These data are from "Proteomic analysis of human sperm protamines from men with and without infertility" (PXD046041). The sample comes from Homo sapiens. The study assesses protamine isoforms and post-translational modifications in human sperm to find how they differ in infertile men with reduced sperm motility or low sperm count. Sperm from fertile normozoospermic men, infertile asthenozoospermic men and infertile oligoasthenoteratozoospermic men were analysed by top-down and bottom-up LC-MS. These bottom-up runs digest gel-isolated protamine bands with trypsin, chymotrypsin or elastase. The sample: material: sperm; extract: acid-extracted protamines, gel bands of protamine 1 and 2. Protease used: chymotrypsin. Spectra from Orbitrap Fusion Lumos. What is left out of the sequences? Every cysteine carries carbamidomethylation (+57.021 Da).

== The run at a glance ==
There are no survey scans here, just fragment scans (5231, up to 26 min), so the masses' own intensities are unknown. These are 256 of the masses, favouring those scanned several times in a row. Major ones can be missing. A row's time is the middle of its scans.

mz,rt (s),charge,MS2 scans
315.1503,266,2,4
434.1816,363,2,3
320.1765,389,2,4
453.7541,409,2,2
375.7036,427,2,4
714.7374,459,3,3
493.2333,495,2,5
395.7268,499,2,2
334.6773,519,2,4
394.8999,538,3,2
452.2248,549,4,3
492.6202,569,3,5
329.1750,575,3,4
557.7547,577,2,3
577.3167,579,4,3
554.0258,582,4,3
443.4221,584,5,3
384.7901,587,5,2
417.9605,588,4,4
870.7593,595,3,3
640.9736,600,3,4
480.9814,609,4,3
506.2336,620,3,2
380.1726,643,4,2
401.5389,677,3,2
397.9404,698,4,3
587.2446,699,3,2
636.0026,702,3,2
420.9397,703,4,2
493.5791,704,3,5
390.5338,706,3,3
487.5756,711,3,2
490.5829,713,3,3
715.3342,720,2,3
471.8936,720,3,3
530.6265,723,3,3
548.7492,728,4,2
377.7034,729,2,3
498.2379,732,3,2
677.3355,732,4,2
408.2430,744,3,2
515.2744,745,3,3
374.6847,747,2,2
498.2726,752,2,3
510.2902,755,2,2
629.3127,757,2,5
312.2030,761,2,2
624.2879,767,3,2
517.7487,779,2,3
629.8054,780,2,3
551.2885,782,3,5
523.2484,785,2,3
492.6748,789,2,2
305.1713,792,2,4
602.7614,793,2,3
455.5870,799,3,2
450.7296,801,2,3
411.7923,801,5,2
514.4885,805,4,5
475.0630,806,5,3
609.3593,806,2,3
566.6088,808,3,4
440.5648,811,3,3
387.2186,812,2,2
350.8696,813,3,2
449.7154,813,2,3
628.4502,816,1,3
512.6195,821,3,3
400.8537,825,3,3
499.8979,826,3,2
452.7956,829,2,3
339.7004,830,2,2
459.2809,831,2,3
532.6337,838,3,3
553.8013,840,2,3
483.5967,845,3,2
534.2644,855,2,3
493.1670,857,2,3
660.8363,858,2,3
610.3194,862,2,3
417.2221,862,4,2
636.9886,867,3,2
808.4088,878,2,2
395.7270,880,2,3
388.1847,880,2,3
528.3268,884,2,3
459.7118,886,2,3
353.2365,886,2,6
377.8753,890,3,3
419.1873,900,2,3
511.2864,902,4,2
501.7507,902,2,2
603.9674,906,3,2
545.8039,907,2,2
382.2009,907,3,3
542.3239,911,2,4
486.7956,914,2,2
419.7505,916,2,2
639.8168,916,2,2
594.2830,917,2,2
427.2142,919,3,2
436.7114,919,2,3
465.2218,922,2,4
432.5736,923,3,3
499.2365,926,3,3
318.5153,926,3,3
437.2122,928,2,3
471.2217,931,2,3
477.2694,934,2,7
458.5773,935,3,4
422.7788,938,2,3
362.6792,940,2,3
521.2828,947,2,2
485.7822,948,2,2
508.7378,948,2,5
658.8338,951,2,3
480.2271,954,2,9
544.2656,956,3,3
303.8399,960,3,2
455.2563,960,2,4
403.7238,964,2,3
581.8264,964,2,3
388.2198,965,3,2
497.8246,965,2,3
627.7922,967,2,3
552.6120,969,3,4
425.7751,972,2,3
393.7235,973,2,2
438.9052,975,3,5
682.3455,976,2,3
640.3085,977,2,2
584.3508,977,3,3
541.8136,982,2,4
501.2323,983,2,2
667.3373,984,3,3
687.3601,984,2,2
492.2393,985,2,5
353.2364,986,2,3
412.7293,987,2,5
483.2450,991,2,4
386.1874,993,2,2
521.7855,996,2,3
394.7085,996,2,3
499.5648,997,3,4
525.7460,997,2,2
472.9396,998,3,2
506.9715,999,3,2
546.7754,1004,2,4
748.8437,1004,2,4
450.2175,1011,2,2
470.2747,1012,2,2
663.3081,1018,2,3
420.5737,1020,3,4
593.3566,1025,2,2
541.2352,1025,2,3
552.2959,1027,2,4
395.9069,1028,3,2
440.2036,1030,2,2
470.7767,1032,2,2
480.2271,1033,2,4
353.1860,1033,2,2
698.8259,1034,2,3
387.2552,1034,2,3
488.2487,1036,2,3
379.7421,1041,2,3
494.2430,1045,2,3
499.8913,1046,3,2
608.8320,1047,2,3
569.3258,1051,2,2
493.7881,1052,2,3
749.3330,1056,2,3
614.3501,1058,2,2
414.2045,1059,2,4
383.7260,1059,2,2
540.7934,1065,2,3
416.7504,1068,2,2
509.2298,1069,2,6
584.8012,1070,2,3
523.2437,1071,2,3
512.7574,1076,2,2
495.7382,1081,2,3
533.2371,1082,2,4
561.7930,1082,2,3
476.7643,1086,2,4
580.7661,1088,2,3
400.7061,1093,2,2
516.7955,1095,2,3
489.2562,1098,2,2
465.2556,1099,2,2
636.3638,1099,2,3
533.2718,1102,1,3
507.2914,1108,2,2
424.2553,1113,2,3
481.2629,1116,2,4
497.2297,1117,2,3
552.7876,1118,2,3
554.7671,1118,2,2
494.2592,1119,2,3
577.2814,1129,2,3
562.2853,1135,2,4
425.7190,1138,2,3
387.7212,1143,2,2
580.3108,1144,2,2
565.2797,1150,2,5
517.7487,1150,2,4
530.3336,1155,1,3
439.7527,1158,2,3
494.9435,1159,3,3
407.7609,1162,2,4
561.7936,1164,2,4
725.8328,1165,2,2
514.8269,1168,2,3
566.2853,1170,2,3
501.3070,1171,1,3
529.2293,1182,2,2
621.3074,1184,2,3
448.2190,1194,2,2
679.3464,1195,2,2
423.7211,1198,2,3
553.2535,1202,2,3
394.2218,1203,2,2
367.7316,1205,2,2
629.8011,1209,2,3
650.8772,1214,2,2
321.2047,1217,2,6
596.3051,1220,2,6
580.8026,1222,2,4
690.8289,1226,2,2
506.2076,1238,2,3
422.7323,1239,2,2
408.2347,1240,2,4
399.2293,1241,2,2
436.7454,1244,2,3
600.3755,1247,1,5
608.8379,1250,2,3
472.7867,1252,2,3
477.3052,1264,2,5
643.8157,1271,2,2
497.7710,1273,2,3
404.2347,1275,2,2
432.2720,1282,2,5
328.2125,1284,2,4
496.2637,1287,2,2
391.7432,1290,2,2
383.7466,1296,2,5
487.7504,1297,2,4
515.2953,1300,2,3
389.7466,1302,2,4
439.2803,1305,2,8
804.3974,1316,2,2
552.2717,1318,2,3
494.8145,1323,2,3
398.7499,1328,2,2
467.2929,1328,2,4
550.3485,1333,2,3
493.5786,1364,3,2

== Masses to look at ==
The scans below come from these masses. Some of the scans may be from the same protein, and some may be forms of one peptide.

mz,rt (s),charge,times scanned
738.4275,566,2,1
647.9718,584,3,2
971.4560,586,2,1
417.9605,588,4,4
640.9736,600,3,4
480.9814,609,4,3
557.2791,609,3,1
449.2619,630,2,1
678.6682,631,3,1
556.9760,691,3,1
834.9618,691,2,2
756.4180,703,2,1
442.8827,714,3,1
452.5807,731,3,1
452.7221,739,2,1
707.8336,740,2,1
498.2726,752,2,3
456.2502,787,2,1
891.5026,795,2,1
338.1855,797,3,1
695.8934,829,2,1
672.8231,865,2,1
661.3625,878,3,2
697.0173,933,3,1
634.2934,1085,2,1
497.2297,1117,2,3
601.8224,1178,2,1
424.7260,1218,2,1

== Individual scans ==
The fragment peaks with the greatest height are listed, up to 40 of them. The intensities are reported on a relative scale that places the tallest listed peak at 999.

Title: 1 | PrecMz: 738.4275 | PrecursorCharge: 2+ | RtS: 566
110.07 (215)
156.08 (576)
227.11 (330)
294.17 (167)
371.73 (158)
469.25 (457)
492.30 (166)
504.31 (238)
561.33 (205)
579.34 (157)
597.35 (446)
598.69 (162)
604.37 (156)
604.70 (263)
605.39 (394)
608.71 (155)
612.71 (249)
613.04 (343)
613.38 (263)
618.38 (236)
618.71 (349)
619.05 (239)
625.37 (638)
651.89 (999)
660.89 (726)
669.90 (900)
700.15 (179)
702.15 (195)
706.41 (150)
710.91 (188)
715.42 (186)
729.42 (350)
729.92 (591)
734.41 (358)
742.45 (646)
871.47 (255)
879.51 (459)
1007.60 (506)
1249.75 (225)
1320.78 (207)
Matches:
1) HRVVIHHKGGKAH | 0.99
Source protein: Semenogelin-1 (SEMG1, P04279)
Explained peaks:
Imm-H 110.07
y1 156.08
y2 227.11
b2 294.17
b6++ 371.73
y5 469.25
b4 492.30
b8++ 504.31
b10++ 561.33
y6 597.35
b5 605.39
b11++ 625.37
b12-H2O++ 651.89
b12++ 660.89
y12++ 669.90
precursor-H2O++ 729.42
precursor-NH3++ 729.92
y7 734.41
b6 742.45
y8 871.47
b7 879.51
b8 1007.60
b11 1249.75
b12 1320.78

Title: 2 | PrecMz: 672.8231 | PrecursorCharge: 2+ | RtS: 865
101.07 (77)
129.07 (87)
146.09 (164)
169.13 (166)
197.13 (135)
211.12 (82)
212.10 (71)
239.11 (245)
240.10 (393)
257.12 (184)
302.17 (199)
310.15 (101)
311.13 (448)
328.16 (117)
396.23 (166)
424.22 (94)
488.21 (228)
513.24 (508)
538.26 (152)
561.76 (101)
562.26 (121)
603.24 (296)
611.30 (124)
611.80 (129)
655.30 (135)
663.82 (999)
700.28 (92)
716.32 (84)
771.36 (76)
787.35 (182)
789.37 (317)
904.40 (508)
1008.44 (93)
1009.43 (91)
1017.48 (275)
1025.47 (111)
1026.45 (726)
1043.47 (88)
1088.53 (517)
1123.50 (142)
Matches:
1) QQAIDSREDPVS | 0.90
Source protein: Caspase-14 (CASP14, P31944), a common contaminant
Explained peaks:
a1 101.07
internal-PV-CO 169.13
internal-PV 197.13
b2-H2O 239.11
b2-NH3 240.10
b2 257.12
y3 302.17
b3-H2O 310.15
b3-NH3 311.13
b3 328.16
b4-NH3 424.22
internal-DSRE 488.21
b9-H2O++ 513.24
b5-H2O 538.26
b10-H2O++ 561.76
b10-H2O++ isotope 562.26
b11-H2O++ 611.30
b11-H2O++ isotope 611.80
precursor-H2O++ 663.82
y7-H2O 771.36
y7 789.37
y8 904.40
y9 1017.48
b9-H2O 1025.47
b9-NH3 1026.45
b9 1043.47
y10 1088.53
b10-NH3 1123.50

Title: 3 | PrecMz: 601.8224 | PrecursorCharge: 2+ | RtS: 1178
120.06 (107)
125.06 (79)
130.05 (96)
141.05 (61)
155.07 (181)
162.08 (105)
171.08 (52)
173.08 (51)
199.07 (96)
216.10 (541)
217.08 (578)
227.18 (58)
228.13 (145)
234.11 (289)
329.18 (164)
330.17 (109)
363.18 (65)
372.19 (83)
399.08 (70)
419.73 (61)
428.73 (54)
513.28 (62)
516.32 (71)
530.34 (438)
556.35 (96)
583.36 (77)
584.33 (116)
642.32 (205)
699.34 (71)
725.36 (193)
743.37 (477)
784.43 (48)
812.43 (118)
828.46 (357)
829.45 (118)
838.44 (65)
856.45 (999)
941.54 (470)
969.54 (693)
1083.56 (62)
Matches:
1) ERNIETIINT | 0.99
Source protein: Protein S100-A9 (S100A9, P06702)
Explained peaks:
y1 120.06
y2-H2O 216.10
y2-NH3 217.08
internal-II 227.18
internal-NI 228.13
y2 234.11
y3-H2O 329.18
y3-NH3 330.17
b6-H2O++ 363.18
b6++ 372.19
b7-H2O++ 419.73
b7++ 428.73
b4 513.28
b5 642.32
b6-H2O 725.36
b6 743.37
a7 828.46
b7-H2O 838.44
b7 856.45
a8 941.54
b8 969.54

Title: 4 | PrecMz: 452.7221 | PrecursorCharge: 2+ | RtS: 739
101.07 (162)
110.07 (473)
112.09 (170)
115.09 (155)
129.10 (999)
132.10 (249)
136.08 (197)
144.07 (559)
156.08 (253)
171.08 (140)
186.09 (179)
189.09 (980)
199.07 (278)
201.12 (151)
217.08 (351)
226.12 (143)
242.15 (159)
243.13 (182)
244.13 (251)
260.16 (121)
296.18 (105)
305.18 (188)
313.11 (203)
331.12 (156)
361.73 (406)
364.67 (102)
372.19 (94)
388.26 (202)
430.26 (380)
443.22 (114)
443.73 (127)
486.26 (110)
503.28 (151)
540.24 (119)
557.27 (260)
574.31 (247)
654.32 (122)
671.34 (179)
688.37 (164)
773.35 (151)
Matches:
1) DTNADKQL | 0.99
Source protein: Protein S100-A9 (S100A9, P06702)
Explained peaks:
Imm-Q 101.07
y1 132.10
a2 189.09
b2-H2O 199.07
b2 217.08
y2-H2O 242.15
y2-NH3 243.13
y2 260.16
b3-H2O 313.11
b3 331.12
internal-DKQ 372.19
y3 388.26
internal-ADKQ 443.22
y4-NH3 486.26
y4 503.28
y6-NH3 671.34
y6 688.37
b7 773.35

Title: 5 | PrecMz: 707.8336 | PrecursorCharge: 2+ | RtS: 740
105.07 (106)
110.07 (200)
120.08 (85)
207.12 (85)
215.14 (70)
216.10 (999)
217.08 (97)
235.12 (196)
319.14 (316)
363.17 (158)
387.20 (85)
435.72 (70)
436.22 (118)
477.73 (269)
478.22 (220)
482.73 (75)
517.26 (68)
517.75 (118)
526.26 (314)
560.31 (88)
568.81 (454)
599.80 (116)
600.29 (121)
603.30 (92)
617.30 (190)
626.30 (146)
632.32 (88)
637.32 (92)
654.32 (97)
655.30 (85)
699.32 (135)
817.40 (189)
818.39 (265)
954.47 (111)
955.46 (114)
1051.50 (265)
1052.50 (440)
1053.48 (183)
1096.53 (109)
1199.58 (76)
Matches:
1) SQFPHGQKGQHY isolated at M+1 | 0.80
2) none of these | 0.20
Source protein: Semenogelin-1 (SEMG1, P04279) (or a close relative), if the peptide is right
Explained peaks:
Imm-H 110.07
Imm-F 120.08
internal-PH-CO 207.12
b2 216.10
internal-PH 235.12
y2 319.14
b3 363.17
y8++ 477.73
y9-NH3++ 517.75
y9++ 526.26
y10++ 599.80
y10++ isotope 600.29
y5 632.32
y11-NH3++ 655.30
y7 817.40
y8 954.47
y9 1051.50
y9 isotope 1052.50

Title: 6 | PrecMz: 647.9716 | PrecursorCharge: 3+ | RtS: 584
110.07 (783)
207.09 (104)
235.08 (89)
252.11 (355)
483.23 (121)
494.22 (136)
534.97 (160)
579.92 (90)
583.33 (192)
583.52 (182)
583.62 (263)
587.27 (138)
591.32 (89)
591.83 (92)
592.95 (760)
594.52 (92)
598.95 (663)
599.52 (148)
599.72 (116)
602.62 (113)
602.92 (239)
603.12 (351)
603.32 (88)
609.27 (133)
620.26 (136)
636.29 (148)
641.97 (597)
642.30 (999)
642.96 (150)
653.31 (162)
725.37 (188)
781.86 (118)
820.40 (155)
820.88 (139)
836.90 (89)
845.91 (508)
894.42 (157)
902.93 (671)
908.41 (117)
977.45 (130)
Matches:
1) HNKQEGRDHDKSKGHF and a sodium ion in place of a proton (+21.982 Da), position not fixed by the fragments | 0.40
2) none of these | 0.60
Source protein: Semenogelin-1 (SEMG1, P04279), if the peptide is right
Explained peaks:
Imm-H 110.07
b2-NH3 235.08
b2 252.11
b8++ 483.23
b10++ 620.26
precursor-H2O+++ 641.97
precursor-NH3+++ 642.30
y11++ 653.31
y13++ 781.86
b14++ 820.40
y14-H2O++ 836.90
y14++ 845.91
y15++ 902.93
y8 977.45

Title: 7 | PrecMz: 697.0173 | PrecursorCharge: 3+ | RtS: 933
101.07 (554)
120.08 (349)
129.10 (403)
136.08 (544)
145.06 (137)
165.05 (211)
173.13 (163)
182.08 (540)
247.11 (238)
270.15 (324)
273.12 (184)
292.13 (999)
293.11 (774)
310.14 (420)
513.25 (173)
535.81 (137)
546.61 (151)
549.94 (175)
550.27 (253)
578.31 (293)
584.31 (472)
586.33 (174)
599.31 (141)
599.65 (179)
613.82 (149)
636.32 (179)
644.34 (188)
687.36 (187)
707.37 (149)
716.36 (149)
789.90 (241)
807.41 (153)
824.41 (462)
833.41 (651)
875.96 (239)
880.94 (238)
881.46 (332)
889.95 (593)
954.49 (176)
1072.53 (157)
Matches:
1) SGQKGKQQTESKGSFSIQY isolated at M+1 | 0.99
Source protein: Semenogelin-1 (SEMG1, P04279)
Explained peaks:
Imm-Q 101.07
Imm-F 120.08
Imm-Y 136.08
b2 145.06
y1 182.08
b3 273.12
y2-H2O 292.13
y2-NH3 293.11
y2 310.14
b6 586.33
b12++ 644.34
b14-H2O++ 707.37
b14++ 716.36
b15++ 789.90
b16-H2O++ 824.41
b16++ 833.41
b17-H2O++ 880.94
b17++ 889.95
b10 1072.53

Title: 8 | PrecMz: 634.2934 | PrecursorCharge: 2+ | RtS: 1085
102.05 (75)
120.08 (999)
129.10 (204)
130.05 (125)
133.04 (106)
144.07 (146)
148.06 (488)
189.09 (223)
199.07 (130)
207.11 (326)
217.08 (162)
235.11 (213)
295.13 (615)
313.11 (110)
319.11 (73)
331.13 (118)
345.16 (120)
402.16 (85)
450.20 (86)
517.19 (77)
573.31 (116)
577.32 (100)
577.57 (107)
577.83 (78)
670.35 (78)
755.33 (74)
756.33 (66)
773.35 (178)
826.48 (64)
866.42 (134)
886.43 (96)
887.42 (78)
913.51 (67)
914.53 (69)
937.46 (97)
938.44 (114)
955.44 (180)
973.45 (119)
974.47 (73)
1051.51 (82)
Compared with scan 4, the neutral mass is about 363.14 Da heavier. The peaks in common include scan 4's b2, b3 and b7. Shifted by that mass: scan 4's y4 to 866.42 (y7 here), y6 to 1051.51 (y9 here).
Matches:
1) DTNADKQLSFE | 0.99
Source protein: Protein S100-A9 (S100A9, P06702)
Explained peaks:
Imm-E 102.05
Imm-F 120.08
y1-H2O 130.05
y1 148.06
a2 189.09
b2-H2O 199.07
internal-SF-CO 207.11
b2 217.08
internal-SF 235.11
y2 295.13
b3-H2O 313.11
b3 331.13
b4 402.16
b5 517.19
b7-H2O 755.33
b7-NH3 756.33
b7 773.35
y7 866.42
b8 886.43
y8 937.46
b9-H2O 955.44
b9 973.45
y9 1051.51

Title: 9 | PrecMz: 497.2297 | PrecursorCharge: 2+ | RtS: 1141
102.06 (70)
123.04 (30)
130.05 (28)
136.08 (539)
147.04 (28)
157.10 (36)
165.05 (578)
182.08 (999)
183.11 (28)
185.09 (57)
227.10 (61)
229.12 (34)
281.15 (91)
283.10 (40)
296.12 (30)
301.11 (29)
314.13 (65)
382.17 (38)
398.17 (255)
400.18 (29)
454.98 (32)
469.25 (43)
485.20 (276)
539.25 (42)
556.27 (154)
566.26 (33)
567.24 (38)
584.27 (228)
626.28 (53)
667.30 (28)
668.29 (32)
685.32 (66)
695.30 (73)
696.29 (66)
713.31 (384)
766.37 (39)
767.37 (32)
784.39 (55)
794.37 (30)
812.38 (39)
Matches:
1) GNSPDLEVY | 0.45
2) EAPGDDKVY | 0.10
3) none of these | 0.45
More than one peptide fits the precursor and some of the fragments.
Explained peaks under the best match:
Imm-E 102.06
Imm-Y 136.08
internal-SP-CO 157.10
y1 182.08
internal-SP 185.09
internal-DL 229.12
y2 281.15
a6 556.27
b6-H2O 566.26
b6-NH3 567.24
b6 584.27
a7 685.32
b7-H2O 695.30
b7-NH3 696.29
b7 713.31
a8 784.39
b8-H2O 794.37
b8 812.38

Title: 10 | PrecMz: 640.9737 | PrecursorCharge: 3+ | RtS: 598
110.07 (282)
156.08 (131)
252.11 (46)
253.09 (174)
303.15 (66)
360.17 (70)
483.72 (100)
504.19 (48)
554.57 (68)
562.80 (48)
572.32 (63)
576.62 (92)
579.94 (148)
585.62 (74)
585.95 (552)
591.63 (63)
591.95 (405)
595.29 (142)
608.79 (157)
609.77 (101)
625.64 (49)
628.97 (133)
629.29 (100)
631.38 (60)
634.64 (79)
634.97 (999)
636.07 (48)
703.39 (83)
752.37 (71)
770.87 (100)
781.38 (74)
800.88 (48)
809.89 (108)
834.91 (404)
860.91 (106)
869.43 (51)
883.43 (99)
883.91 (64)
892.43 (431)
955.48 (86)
Matches:
1) HN[Deamidated]KQEGRDHDKSKGHF | 0.90
Source protein: Semenogelin-1 (SEMG1, P04279)
Explained peaks:
Imm-H 110.07
b2 253.09
y2 303.15
y3 360.17
b8++ 483.72
y15+++ 595.29
b10++ 609.77
precursor-H2O+++ 634.97
y6 703.39
y13++ 770.87
b13++ 781.38
b14-H2O++ 800.88
b14++ 809.89
y14++ 834.91
y15-H2O++ 883.43
y15-NH3++ 883.91
y15++ 892.43
y8 955.48

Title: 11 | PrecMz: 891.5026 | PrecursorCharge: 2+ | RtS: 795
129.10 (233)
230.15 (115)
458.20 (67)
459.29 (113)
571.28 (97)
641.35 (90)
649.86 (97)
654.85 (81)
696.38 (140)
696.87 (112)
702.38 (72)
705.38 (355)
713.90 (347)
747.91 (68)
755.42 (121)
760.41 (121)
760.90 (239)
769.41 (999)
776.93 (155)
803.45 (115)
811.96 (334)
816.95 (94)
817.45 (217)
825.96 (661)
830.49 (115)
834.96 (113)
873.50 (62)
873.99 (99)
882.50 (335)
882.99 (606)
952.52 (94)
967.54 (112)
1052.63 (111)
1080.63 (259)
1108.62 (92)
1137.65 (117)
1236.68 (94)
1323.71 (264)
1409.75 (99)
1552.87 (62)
Matches:
1) KTTKSQRHLGGSQQLL | 0.99
Source protein: Semenogelin-1 (SEMG1, P04279)
Explained peaks:
b2 230.15
b4 459.29
b12++ 641.35
b13-H2O++ 696.38
b13-NH3++ 696.87
y7 702.38
b13++ 705.38
b14-H2O++ 760.41
b14-NH3++ 760.90
b14++ 769.41
y14++ 776.93
b15-H2O++ 816.95
b15-NH3++ 817.45
b15++ 825.96
b7 830.49
precursor-H2O++ 882.50
precursor-NH3++ 882.99
y9 952.52
b8 967.54
a9 1052.63
b9 1080.63
y10 1108.62
b10 1137.65
y11 1236.68
y12 1323.71
b13 1409.75
y14 1552.87

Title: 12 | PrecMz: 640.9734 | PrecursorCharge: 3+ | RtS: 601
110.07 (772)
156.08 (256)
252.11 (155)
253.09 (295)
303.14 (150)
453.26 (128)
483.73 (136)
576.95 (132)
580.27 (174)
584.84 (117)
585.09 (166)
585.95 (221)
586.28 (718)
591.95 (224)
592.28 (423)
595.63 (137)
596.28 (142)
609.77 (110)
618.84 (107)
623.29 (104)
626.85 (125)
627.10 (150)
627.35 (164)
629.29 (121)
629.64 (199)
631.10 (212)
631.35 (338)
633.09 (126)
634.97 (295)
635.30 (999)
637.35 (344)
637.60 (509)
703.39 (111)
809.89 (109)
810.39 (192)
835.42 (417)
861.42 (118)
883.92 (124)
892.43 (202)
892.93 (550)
Matches:
1) HNKQ[Deamidated]EGRDHDKSKGHF | 0.50
2) HN[Deamidated]KQEGRDHDKSKGHF | 0.35
3) none of these | 0.15
These differ only in where the modification sits.
Source protein: Semenogelin-1 (SEMG1, P04279)
Explained peaks under the best match:
Imm-H 110.07
b2 252.11
y2 303.14
b8++ 483.73
b10++ 609.77
precursor-H2O+++ 634.97
precursor-NH3+++ 635.30
y6 703.39
b14++ 809.89
b14++ isotope 810.39
y14++ 835.42
y15-NH3++ 883.92
y15++ 892.43

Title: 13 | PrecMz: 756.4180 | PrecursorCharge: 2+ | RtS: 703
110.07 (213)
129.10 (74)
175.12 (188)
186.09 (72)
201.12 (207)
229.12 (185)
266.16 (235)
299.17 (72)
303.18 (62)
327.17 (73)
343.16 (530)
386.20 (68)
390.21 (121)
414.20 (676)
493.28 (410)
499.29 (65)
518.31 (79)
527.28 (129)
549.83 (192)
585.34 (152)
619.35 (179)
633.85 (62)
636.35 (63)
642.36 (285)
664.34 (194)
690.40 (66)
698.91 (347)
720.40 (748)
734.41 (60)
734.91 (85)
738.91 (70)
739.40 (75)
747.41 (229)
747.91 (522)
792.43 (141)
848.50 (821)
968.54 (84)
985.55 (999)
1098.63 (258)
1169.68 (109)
Matches:
1) DLNALHKTTKSQR | 0.99
Source protein: Semenogelin-1 (SEMG1, P04279)
Explained peaks:
Imm-H 110.07
y1 175.12
internal-NA 186.09
a2 201.12
b2 229.12
internal-HK 266.16
internal-LNA 299.17
y2 303.18
b3 343.16
a4 386.20
y3 390.21
b4 414.20
y8++ 493.28
a5 499.29
y4 518.31
b5 527.28
y9++ 549.83
y10++ 585.34
y5 619.35
y11-NH3++ 633.85
a6 636.35
y11++ 642.36
b6 664.34
y12-NH3++ 690.40
y12++ 698.91
y6 720.40
precursor-H2O++ 747.41
precursor-NH3++ 747.91
b7 792.43
y7 848.50
y8 985.55
y9 1098.63
y10 1169.68

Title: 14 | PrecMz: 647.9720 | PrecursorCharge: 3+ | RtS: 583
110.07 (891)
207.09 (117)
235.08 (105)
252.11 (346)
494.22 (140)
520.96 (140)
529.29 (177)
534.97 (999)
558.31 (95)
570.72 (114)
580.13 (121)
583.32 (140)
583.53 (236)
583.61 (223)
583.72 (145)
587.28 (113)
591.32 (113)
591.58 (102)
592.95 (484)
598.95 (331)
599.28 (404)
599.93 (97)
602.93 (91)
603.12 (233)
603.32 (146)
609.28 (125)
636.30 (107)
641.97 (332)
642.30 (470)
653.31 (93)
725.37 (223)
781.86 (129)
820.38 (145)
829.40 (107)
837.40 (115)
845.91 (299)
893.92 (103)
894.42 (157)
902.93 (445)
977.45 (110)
Matches: no peptide assigned

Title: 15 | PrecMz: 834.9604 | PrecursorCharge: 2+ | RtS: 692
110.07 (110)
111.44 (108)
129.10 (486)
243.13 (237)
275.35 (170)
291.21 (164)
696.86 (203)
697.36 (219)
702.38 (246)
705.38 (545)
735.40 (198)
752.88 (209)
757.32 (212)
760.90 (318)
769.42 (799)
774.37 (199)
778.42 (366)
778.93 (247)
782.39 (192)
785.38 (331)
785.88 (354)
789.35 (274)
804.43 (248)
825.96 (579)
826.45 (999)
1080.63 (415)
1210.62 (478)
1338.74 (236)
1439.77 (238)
Against scan 11, this peptide measures about 113.08 Da lighter. Recurring here: that scan's b9, b13++ and b14++. Moved by the same mass: scan 11's y12 to 1210.62 (y11 here), y14 to 1439.77 (y13 here).
Matches:
1) KTTKSQRHLGGSQQL | 0.99
Source protein: Semenogelin-1 (SEMG1, P04279)
Explained peaks:
Imm-H 110.07
y2-NH3 243.13
b13-NH3++ 696.86
b13-NH3++ isotope 697.36
y7 702.38
b13++ 705.38
b14-NH3++ 760.90
b14++ 769.42
precursor-H2O++ 825.96
precursor-NH3++ 826.45
b9 1080.63
y11 1210.62
y12 1338.74
y13 1439.77

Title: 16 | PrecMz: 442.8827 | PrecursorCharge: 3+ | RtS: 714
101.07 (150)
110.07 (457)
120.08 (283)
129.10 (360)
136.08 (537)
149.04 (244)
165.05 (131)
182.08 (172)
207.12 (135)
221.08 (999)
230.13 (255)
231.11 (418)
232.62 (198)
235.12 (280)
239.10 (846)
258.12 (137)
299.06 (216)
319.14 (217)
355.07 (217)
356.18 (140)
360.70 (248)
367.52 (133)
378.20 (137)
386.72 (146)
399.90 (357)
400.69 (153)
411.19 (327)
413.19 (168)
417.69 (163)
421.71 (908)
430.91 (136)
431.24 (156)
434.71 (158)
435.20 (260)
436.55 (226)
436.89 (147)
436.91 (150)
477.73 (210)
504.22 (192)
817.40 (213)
Matches:
1) QFPHGQKGQHY | 0.95
Source protein: Semenogelin-1 (SEMG1, P04279) (or a close relative)
Explained peaks:
a1 101.07
Imm-H 110.07
Imm-F 120.08
Imm-Y 136.08
y1 182.08
b2-H2O 258.12
y2 319.14
y8++ 477.73
y4 504.22
y7 817.40

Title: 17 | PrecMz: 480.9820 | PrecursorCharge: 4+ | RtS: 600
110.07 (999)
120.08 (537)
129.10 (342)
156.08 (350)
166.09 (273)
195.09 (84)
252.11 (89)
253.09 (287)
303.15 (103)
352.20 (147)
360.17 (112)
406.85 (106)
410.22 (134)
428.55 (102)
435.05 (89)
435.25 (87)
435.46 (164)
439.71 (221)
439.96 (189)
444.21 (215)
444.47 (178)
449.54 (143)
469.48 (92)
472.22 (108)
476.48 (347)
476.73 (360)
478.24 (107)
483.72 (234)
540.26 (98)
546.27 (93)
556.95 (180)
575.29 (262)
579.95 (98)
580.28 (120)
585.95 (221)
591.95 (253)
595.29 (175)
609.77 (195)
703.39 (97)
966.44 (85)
The same neutral mass as scan 10, in a different charge state and at about the same time. Shared peaks include that scan's b2, b8++, b10++, y2, y3, y6 and y15+++.
Matches:
1) HN[Deamidated]KQEGRDHDKSKGHF | 0.65
2) HNKQ[Deamidated]EGRDHDKSKGHF | 0.30
These differ only in where the modification sits.
Source protein: Semenogelin-1 (SEMG1, P04279)
Explained peaks under the best match:
Imm-H 110.07
Imm-F 120.08
y1 166.09
internal-GH 195.09
b2 253.09
y2 303.15
y6++ 352.20
y3 360.17
b10+++ 406.85
internal-SKGH 410.22
y11+++ 428.55
b11+++ 449.54
precursor-H2O++++ 476.48
precursor-NH3++++ 476.73
y8++ 478.24
b8++ 483.72
b14+++ 540.26
y14+++ 556.95
y5 575.29
b15+++ 585.95
y15+++ 595.29
b10++ 609.77
y6 703.39
b8 966.44

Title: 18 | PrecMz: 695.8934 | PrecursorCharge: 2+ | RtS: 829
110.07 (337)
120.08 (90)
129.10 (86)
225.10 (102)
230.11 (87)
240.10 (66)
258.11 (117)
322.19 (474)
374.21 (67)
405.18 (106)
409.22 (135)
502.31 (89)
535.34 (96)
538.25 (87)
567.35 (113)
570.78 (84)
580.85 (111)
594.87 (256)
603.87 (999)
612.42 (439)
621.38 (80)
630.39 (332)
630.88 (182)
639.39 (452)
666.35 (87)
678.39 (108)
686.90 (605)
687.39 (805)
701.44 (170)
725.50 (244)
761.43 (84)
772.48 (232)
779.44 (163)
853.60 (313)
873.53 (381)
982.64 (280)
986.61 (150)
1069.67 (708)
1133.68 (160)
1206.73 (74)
Matches:
1) QEFLTAAKKARAG | 0.99
Source protein: Calmodulin-like protein 5 (CALML5, Q9NZT1), a common contaminant
Explained peaks:
Imm-F 120.08
a2 230.11
b2-H2O 240.10
b2 258.11
y4 374.21
b3 405.18
y5 502.31
y11++ 567.35
precursor-NH3++ 687.39
y7 701.44
y8 772.48
y9 873.53
y10 986.61
y11 1133.68

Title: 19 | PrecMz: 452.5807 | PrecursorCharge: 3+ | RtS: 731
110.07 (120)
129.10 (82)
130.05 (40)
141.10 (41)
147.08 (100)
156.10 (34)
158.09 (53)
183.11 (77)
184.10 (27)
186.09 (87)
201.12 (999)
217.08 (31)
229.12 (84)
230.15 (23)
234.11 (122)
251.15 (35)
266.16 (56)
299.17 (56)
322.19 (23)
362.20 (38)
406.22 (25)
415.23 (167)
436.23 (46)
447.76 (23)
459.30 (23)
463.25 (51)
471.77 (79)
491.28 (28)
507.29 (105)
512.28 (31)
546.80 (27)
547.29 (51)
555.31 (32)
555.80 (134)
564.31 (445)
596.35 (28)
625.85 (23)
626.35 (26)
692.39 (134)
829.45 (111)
Against scan 13, the neutral mass is about 156.10 Da lighter. The peaks in common include that scan's b2. Shifted by that mass: that scan's y2 to 147.08 (y1 here), y3 to 234.11 (y2 here), y4 to 362.20 (y3 here), y5 to 463.25 (y4 here), y7 to 692.39 (y6 here).
Matches:
1) DLNALHKTTKSQ | 0.99
Source protein: Semenogelin-1 (SEMG1, P04279)
Explained peaks:
Imm-H 110.07
y1-NH3 130.05
y1 147.08
internal-NA-CO 158.09
internal-NA 186.09
a2 201.12
y2-NH3 217.08
b2 229.12
internal-KT 230.15
y2 234.11
internal-LH 251.15
internal-HK 266.16
internal-LNA 299.17
internal-ALH 322.19
y3 362.20
y7-H2O++ 406.22
y7++ 415.23
internal-NALH 436.23
internal-KTTK 459.30
y4 463.25
y8++ 471.77
y9++ 507.29
y10-H2O++ 555.31
y10-NH3++ 555.80
y10++ 564.31
y6 692.39
y7 829.45

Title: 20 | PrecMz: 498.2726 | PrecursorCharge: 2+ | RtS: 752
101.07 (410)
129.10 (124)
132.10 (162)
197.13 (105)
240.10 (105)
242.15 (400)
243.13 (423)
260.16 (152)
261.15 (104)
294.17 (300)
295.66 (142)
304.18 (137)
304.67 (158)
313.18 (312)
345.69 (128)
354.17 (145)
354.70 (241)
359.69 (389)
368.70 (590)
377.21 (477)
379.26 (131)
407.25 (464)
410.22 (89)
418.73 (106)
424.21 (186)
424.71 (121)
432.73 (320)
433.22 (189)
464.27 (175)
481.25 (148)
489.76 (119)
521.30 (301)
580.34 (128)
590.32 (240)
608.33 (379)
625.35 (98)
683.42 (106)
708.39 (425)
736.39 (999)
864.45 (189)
Compared with scan 15, the neutral mass is about 673.38 Da lighter. Moved by the same mass, divided by the ion's charge: scan 15's b9 to 407.25 (b3 here), b13++ to 368.70 (b7++ here), b14++ to 432.73 (b8++ here).
Matches:
1) RHLGGSQQL | 0.99
Source protein: Semenogelin-1 (SEMG1, P04279)
Explained peaks:
Imm-Q 101.07
y1 132.10
y2-H2O 242.15
y2-NH3 243.13
y2 260.16
b5++ 261.15
b2 294.17
b6-H2O++ 295.66
b6++ 304.67
b7-H2O++ 359.69
b7++ 368.70
a3 379.26
b3 407.25
b8-NH3++ 424.21
b8++ 432.73
b4 464.27
precursor-NH3++ 489.76
b5 521.30
a6 580.34
b6-H2O 590.32
b6 608.33
a7 708.39
b7 736.39
b8 864.45

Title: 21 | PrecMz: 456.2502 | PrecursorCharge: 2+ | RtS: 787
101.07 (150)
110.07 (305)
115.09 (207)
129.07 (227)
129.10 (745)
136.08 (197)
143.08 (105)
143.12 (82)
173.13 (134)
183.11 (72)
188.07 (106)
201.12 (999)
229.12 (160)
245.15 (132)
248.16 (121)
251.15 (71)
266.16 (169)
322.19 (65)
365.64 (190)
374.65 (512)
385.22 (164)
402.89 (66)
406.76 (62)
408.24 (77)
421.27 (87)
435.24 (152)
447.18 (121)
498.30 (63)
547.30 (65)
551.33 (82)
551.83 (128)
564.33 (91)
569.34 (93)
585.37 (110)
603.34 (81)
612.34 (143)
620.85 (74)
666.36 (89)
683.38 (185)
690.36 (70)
Compared with scan 19, this peptide measures about 444.23 Da lighter. Shared peaks include that scan's b2. Shifted by that mass: that scan's y6 to 248.16 (y2 here), y7 to 385.22 (y3 here).
Matches:
1) DLNALHKT | 0.99
Source protein: Semenogelin-1 (SEMG1, P04279)
Explained peaks:
Imm-H 110.07
a2 201.12
b2 229.12
y2 248.16
y3 385.22
y4 498.30
y5-H2O 551.33
y5 569.34
y6-NH3 666.36
y6 683.38

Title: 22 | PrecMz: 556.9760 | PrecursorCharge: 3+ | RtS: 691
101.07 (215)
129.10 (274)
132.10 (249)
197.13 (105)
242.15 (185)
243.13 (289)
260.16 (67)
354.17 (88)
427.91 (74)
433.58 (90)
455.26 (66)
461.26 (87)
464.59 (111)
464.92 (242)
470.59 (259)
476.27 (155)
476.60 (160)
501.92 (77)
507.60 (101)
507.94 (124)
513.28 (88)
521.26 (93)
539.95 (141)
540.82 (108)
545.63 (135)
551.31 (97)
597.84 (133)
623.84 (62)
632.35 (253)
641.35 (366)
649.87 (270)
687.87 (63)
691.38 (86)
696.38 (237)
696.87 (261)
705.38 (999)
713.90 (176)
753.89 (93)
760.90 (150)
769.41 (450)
Relative to scan 11, the neutral mass is about 113.08 Da lighter. The peaks in common include that scan's b12++, b13++ and b14++.
Matches:
1) KTTKSQRHLGGSQQL | 0.90
Source protein: Semenogelin-1 (SEMG1, P04279)
Explained peaks:
Imm-Q 101.07
y1 132.10
y2-H2O 242.15
y2-NH3 243.13
y2 260.16
b9++ 540.82
precursor-NH3+++ 551.31
b11++ 597.84
b12-H2O++ 632.35
b12++ 641.35
b13-H2O++ 696.38
b13-NH3++ 696.87
b13++ 705.38
b14-NH3++ 760.90
b14++ 769.41

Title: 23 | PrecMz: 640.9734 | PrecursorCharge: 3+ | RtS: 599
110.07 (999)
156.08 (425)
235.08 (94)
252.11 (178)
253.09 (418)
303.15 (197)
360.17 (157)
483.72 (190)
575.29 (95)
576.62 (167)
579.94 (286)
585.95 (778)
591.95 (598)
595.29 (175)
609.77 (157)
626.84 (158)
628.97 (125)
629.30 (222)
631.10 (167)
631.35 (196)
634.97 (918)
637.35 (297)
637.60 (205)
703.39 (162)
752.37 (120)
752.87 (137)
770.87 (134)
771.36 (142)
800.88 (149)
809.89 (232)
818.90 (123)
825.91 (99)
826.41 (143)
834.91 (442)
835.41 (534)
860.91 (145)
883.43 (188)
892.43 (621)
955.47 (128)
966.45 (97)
Same precursor as scan 10 and at about the same time. Recurring here: that scan's y2, y3, y6, y8, y13++, y14++, y15++ and y15+++.
Matches:
1) HN[Deamidated]KQEGRDHDKSKGHF | 0.65
2) HNKQ[Deamidated]EGRDHDKSKGHF | 0.25
These differ only in where the modification sits.
Source protein: Semenogelin-1 (SEMG1, P04279)
Explained peaks under the best match:
Imm-H 110.07
b2-H2O 235.08
b2 253.09
y2 303.15
y3 360.17
b8++ 483.72
y5 575.29
y15+++ 595.29
b10++ 609.77
precursor-H2O+++ 634.97
y6 703.39
y13++ 770.87
b14-H2O++ 800.88
b14++ 809.89
y14-H2O++ 825.91
y14-NH3++ 826.41
y14++ 834.91
y14++ isotope 835.41
y15-H2O++ 883.43
y15++ 892.43
y8 955.47
b8 966.45

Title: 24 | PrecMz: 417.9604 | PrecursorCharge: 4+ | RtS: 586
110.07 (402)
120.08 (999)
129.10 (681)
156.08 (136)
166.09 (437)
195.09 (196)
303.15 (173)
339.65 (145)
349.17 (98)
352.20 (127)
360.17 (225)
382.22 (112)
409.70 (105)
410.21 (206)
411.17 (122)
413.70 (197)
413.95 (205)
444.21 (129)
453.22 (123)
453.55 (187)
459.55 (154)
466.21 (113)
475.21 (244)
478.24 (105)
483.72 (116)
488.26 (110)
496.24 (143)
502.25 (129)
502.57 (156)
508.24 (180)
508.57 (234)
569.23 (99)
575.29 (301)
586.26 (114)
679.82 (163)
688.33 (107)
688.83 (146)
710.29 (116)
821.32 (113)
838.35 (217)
Against scan 10, this peptide measures about 252.09 Da lighter. Recurring here: that scan's y2 and y3. Shifted by that mass, divided by the ion's charge: that scan's b10++ to 483.72 (b8++ here).
Matches:
1) KQEGRDHDKSKGHF | 0.99
Source protein: Semenogelin-1 (SEMG1, P04279) (or a close relative)
Explained peaks:
Imm-H 110.07
b2-H2O++ 120.08
y1 166.09
internal-GH 195.09
y2 303.15
b6-NH3++ 349.17
y6++ 352.20
y3 360.17
internal-SKGH 410.21
precursor-NH3++++ 413.70
precursor-NH3++++ isotope 413.95
b8-NH3++ 475.21
y8++ 478.24
b8++ 483.72
y4 488.26
y5 575.29

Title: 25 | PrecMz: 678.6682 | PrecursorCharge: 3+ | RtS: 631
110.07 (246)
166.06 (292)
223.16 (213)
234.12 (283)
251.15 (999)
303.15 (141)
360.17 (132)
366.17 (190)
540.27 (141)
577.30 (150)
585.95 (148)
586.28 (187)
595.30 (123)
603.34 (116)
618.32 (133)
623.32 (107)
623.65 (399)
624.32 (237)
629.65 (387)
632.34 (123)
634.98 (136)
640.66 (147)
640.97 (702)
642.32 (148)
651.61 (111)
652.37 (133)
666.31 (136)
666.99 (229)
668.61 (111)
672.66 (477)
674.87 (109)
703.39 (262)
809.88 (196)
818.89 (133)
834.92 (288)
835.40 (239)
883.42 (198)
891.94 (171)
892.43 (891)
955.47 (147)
Relative to scan 10, this peptide measures about 113.08 Da heavier. The peaks in common include scan 10's y2, y3, y6, y8, y14++ and y15++. Shifted by that mass, divided by the ion's charge: scan 10's b2 to 366.17 (b3 here), b8++ to 540.27 (b9++ here), b10++ to 666.31 (b11++ here).
Matches:
1) LHN[Deamidated]KQEGRDHDKSKGHF | 0.75
2) LHNKQ[Deamidated]EGRDHDKSKGHF | 0.10
3) none of these | 0.15
These differ only in where the modification sits.
Source protein: Semenogelin-1 (SEMG1, P04279)
Explained peaks under the best match:
Imm-H 110.07
a2 223.16
b2 251.15
y2 303.15
y3 360.17
b3 366.17
b9++ 540.27
y16+++ 640.97
b11++ 666.31
precursor-H2O+++ 672.66
y6 703.39
y14++ 834.92
y15-H2O++ 883.42
y15++ 892.43
y8 955.47

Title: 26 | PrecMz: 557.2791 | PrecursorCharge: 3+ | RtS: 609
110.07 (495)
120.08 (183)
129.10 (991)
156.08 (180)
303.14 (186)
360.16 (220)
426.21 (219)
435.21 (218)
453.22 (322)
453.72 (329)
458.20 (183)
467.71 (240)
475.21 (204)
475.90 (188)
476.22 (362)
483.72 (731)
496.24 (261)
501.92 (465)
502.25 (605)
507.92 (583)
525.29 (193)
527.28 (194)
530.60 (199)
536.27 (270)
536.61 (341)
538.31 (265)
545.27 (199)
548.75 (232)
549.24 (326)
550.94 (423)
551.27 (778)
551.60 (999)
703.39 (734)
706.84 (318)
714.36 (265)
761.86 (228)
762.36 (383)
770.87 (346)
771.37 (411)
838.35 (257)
Matches:
1) KQEGRDHDKSKGHF isolated at M+1 | 0.99
Source protein: Semenogelin-1 (SEMG1, P04279) (or a close relative)
Explained peaks:
Imm-H 110.07
b2-H2O++ 120.08
y2 303.14
y3 360.16
b7++ 426.21
internal-EGRD 458.20
b8-NH3++ 475.21
b8++ 483.72
precursor-H2O+++ 550.94
precursor-NH3+++ 551.27
precursor-NH3+++ isotope 551.60
y6 703.39
y12++ 706.84
b6 714.36
y13-H2O++ 761.86
y13-NH3++ 762.36
y13++ 770.87
y13++ isotope 771.37

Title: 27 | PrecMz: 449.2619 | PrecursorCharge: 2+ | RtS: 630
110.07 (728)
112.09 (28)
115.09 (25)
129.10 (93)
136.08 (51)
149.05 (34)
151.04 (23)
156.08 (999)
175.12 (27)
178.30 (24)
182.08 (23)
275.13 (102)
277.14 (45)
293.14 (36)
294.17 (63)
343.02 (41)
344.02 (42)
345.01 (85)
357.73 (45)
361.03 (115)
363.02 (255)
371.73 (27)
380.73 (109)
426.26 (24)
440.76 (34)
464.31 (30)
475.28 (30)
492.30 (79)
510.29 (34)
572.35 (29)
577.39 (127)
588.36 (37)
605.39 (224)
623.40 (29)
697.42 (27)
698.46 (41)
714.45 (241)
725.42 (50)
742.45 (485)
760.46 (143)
Compared with scan 1, the neutral mass is about 578.33 Da lighter. Shared peaks include scan 1's b2, b4, b5, b6, b6++ and y1. Shifted by that mass, divided by the ion's charge: that scan's y8 to 293.14 (y2 here), y12++ to 380.73 (y6++ here).
Matches:
1) HRVVIHH | 0.99
Source protein: Semenogelin-1 (SEMG1, P04279)
Explained peaks:
Imm-H 110.07
Imm-R-NH3 112.09
y1 156.08
y2-H2O 275.13
b2-NH3 277.14
y2 293.14
b2 294.17
b6++ 371.73
y6++ 380.73
a4 464.31
b4-NH3 475.28
b4 492.30
a5 577.39
b5-NH3 588.36
b5 605.39
a6 714.45
b6-NH3 725.42
b6 742.45
y6 760.46

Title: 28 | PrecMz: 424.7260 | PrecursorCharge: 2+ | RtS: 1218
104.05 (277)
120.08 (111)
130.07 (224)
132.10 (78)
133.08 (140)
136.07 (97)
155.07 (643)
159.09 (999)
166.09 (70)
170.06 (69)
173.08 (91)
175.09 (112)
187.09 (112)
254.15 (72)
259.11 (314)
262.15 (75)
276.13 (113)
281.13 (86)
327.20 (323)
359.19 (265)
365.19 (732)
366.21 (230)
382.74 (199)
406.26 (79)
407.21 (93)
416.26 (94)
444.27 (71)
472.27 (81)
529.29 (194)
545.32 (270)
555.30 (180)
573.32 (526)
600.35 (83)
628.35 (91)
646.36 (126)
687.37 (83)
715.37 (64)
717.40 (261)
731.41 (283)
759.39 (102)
Matches:
1) MARLTWA | 0.99
Source protein: Protein S100-A9 (S100A9, P06702)
Explained peaks:
Imm-M 104.05
Imm-W 159.09
a2 175.09
y2 276.13
b3 359.19
a4 444.27
b4 472.27
a5 545.32
b5-H2O 555.30
b5 573.32
y5-H2O 628.35
y5 646.36
y6 717.40
b6 759.39

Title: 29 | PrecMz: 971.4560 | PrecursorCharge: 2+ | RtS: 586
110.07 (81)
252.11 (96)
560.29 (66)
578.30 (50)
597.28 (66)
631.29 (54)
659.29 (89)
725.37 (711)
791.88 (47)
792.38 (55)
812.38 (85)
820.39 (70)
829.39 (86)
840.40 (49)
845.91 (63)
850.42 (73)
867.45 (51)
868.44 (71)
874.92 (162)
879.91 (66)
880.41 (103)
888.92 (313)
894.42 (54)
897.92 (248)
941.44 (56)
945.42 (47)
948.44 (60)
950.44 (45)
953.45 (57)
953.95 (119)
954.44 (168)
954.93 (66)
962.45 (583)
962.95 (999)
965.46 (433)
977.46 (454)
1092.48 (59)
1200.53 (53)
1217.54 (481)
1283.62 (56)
Matches: none found

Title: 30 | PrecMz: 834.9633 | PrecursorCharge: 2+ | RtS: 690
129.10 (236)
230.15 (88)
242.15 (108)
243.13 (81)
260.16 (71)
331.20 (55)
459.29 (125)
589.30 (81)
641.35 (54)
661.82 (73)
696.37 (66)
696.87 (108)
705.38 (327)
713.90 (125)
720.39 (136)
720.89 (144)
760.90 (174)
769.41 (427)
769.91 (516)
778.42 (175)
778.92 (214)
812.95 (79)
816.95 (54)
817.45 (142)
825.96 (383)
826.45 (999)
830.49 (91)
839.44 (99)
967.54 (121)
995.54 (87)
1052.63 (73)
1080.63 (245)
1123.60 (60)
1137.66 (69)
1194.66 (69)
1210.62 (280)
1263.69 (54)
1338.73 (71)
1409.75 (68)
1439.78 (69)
The same precursor as scan 15 and at about the same time. Shared peaks include scan 15's b9, b13++, b14++, y11, y12 and y13.
Matches:
1) KTTKSQRHLGGSQQL | 0.99
Source protein: Semenogelin-1 (SEMG1, P04279)
Explained peaks:
b2 230.15
y2-H2O 242.15
y2-NH3 243.13
y2 260.16
b3 331.20
b4 459.29
y6 589.30
b12++ 641.35
b13-H2O++ 696.37
b13-NH3++ 696.87
b13++ 705.38
y13++ 720.39
y13++ isotope 720.89
b14-NH3++ 760.90
b14++ 769.41
b14++ isotope 769.91
precursor-H2O++ 825.96
precursor-NH3++ 826.45
b7 830.49
y8 839.44
b8 967.54
y9 995.54
a9 1052.63
b9 1080.63
y10 1123.60
b10 1137.66
b11 1194.66
y11 1210.62
b12-H2O 1263.69
y12 1338.73
b13 1409.75
y13 1439.78

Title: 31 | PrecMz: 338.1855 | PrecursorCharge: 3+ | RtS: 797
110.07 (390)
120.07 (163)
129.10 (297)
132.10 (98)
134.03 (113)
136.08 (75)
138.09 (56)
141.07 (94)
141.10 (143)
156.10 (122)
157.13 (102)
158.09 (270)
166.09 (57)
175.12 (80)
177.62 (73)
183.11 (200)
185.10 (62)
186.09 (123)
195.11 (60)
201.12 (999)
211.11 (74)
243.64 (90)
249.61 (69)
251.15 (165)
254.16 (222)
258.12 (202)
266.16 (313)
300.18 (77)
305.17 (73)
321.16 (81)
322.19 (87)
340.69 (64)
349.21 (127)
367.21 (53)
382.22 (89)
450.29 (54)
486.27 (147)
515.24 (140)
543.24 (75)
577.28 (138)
Compared with scan 19, this peptide measures about 343.19 Da lighter. Moved by the same mass, divided by the ion's charge: that scan's y4 to 120.07 (y1 here), y6 to 349.21 (y3 here), y7 to 486.27 (y4 here), y7++ to 243.64 (y4++ here), y8++ to 300.18 (y5++ here).
Matches:
1) DLNALHKTT | 0.85
2) none of these | 0.15
Source protein: Semenogelin-1 (SEMG1, P04279)
Explained peaks:
Imm-H 110.07
y1 120.07
a2 201.12
b2-H2O 211.11
y4++ 243.64
y5++ 300.18
internal-ALH 322.19
y3 349.21
internal-HKT 367.21
internal-ALHK 450.29
y4 486.27

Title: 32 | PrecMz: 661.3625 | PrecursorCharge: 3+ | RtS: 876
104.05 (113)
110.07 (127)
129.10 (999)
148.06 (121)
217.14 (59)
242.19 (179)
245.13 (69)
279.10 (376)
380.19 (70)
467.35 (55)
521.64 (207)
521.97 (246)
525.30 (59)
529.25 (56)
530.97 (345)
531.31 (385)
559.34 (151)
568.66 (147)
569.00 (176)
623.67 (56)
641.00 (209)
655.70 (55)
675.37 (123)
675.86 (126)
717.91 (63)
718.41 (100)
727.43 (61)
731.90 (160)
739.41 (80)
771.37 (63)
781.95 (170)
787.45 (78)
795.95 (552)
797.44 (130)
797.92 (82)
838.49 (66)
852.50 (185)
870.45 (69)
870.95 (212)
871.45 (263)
Matches:
1) LKKENKNEKVIEHIME | 0.90
Source protein: Protein S100-A9 (S100A9, P06702)
Explained peaks:
Imm-M 104.05
Imm-H 110.07
y1 148.06
b2 242.19
y2 279.10
internal-IEH 380.19
y4 529.25
y15+++ 623.67
precursor-NH3+++ 655.70
b12-H2O++ 718.41
b12++ 727.43
y6 771.37
b13-NH3++ 787.45
b13++ 795.95
b7-NH3 838.49
b14++ 852.50
y7 870.45
y14++ 870.95
y14++ isotope 871.45

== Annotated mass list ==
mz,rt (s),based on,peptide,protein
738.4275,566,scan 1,HRVVIHHKGGKAH,SEMG1
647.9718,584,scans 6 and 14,HNKQEGRDHDKSKGHF with a sodium ion in place of a proton (+21.982 Da); the site is not settled (only a guess),"SEMG1, if the peptide is right"
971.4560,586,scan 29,unknown,-
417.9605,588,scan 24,KQEGRDHDKSKGHF,SEMG1 (or a close relative)
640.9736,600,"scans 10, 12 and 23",HN[Deamidated]KQEGRDHDKSKGHF,SEMG1
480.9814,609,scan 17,HN[Deamidated]KQEGRDHDKSKGHF (site uncertain),SEMG1
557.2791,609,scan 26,KQEGRDHDKSKGHF isolated at M+1,SEMG1 (or a close relative)
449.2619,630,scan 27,HRVVIHH,SEMG1
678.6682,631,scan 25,LHN[Deamidated]KQEGRDHDKSKGHF (site uncertain),SEMG1
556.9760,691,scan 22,KTTKSQRHLGGSQQL,SEMG1
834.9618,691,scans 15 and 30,KTTKSQRHLGGSQQL,SEMG1
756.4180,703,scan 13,DLNALHKTTKSQR,SEMG1
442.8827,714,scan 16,QFPHGQKGQHY,SEMG1 (or a close relative)
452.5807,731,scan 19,DLNALHKTTKSQ,SEMG1
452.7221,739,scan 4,DTNADKQL,S100A9
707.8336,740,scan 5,SQFPHGQKGQHY isolated at M+1 (uncertain),"SEMG1 (or a close relative), if the peptide is right"
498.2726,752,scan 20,RHLGGSQQL,SEMG1
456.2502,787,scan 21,DLNALHKT,SEMG1
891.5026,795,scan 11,KTTKSQRHLGGSQQLL,SEMG1
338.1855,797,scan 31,DLNALHKTT,SEMG1
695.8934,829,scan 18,QEFLTAAKKARAG,"CALML5, a contaminant"
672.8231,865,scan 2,QQAIDSREDPVS,"CASP14, a contaminant"
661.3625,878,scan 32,LKKENKNEKVIEHIME,S100A9
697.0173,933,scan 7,SGQKGKQQTESKGSFSIQY isolated at M+1,SEMG1
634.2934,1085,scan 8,DTNADKQLSFE,S100A9
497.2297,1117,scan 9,GNSPDLEVY (only a guess),-
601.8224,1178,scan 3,ERNIETIINT,S100A9
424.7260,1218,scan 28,MARLTWA,S100A9

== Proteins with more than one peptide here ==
- Scans 1, 7, 10, 11, 12, 13, 15, 16, 17, 19, 20, 21, 22, 23, 24, 25, 26, 27, 30 and 31: 14 peptides of Semenogelin-1 (SEMG1, P04279). These scans cover residues 38-67 and 86-136 of its 462 residues. 2 of the peptides could also come from a close relative. Scans 5 and 6 may belong here too.
- Scans 3, 4, 8, 28 and 32: 5 peptides of Protein S100-A9 (S100A9, P06702). These scans cover residues 9-18, 49-64, 67-77 and 83-89 of its 114 residues.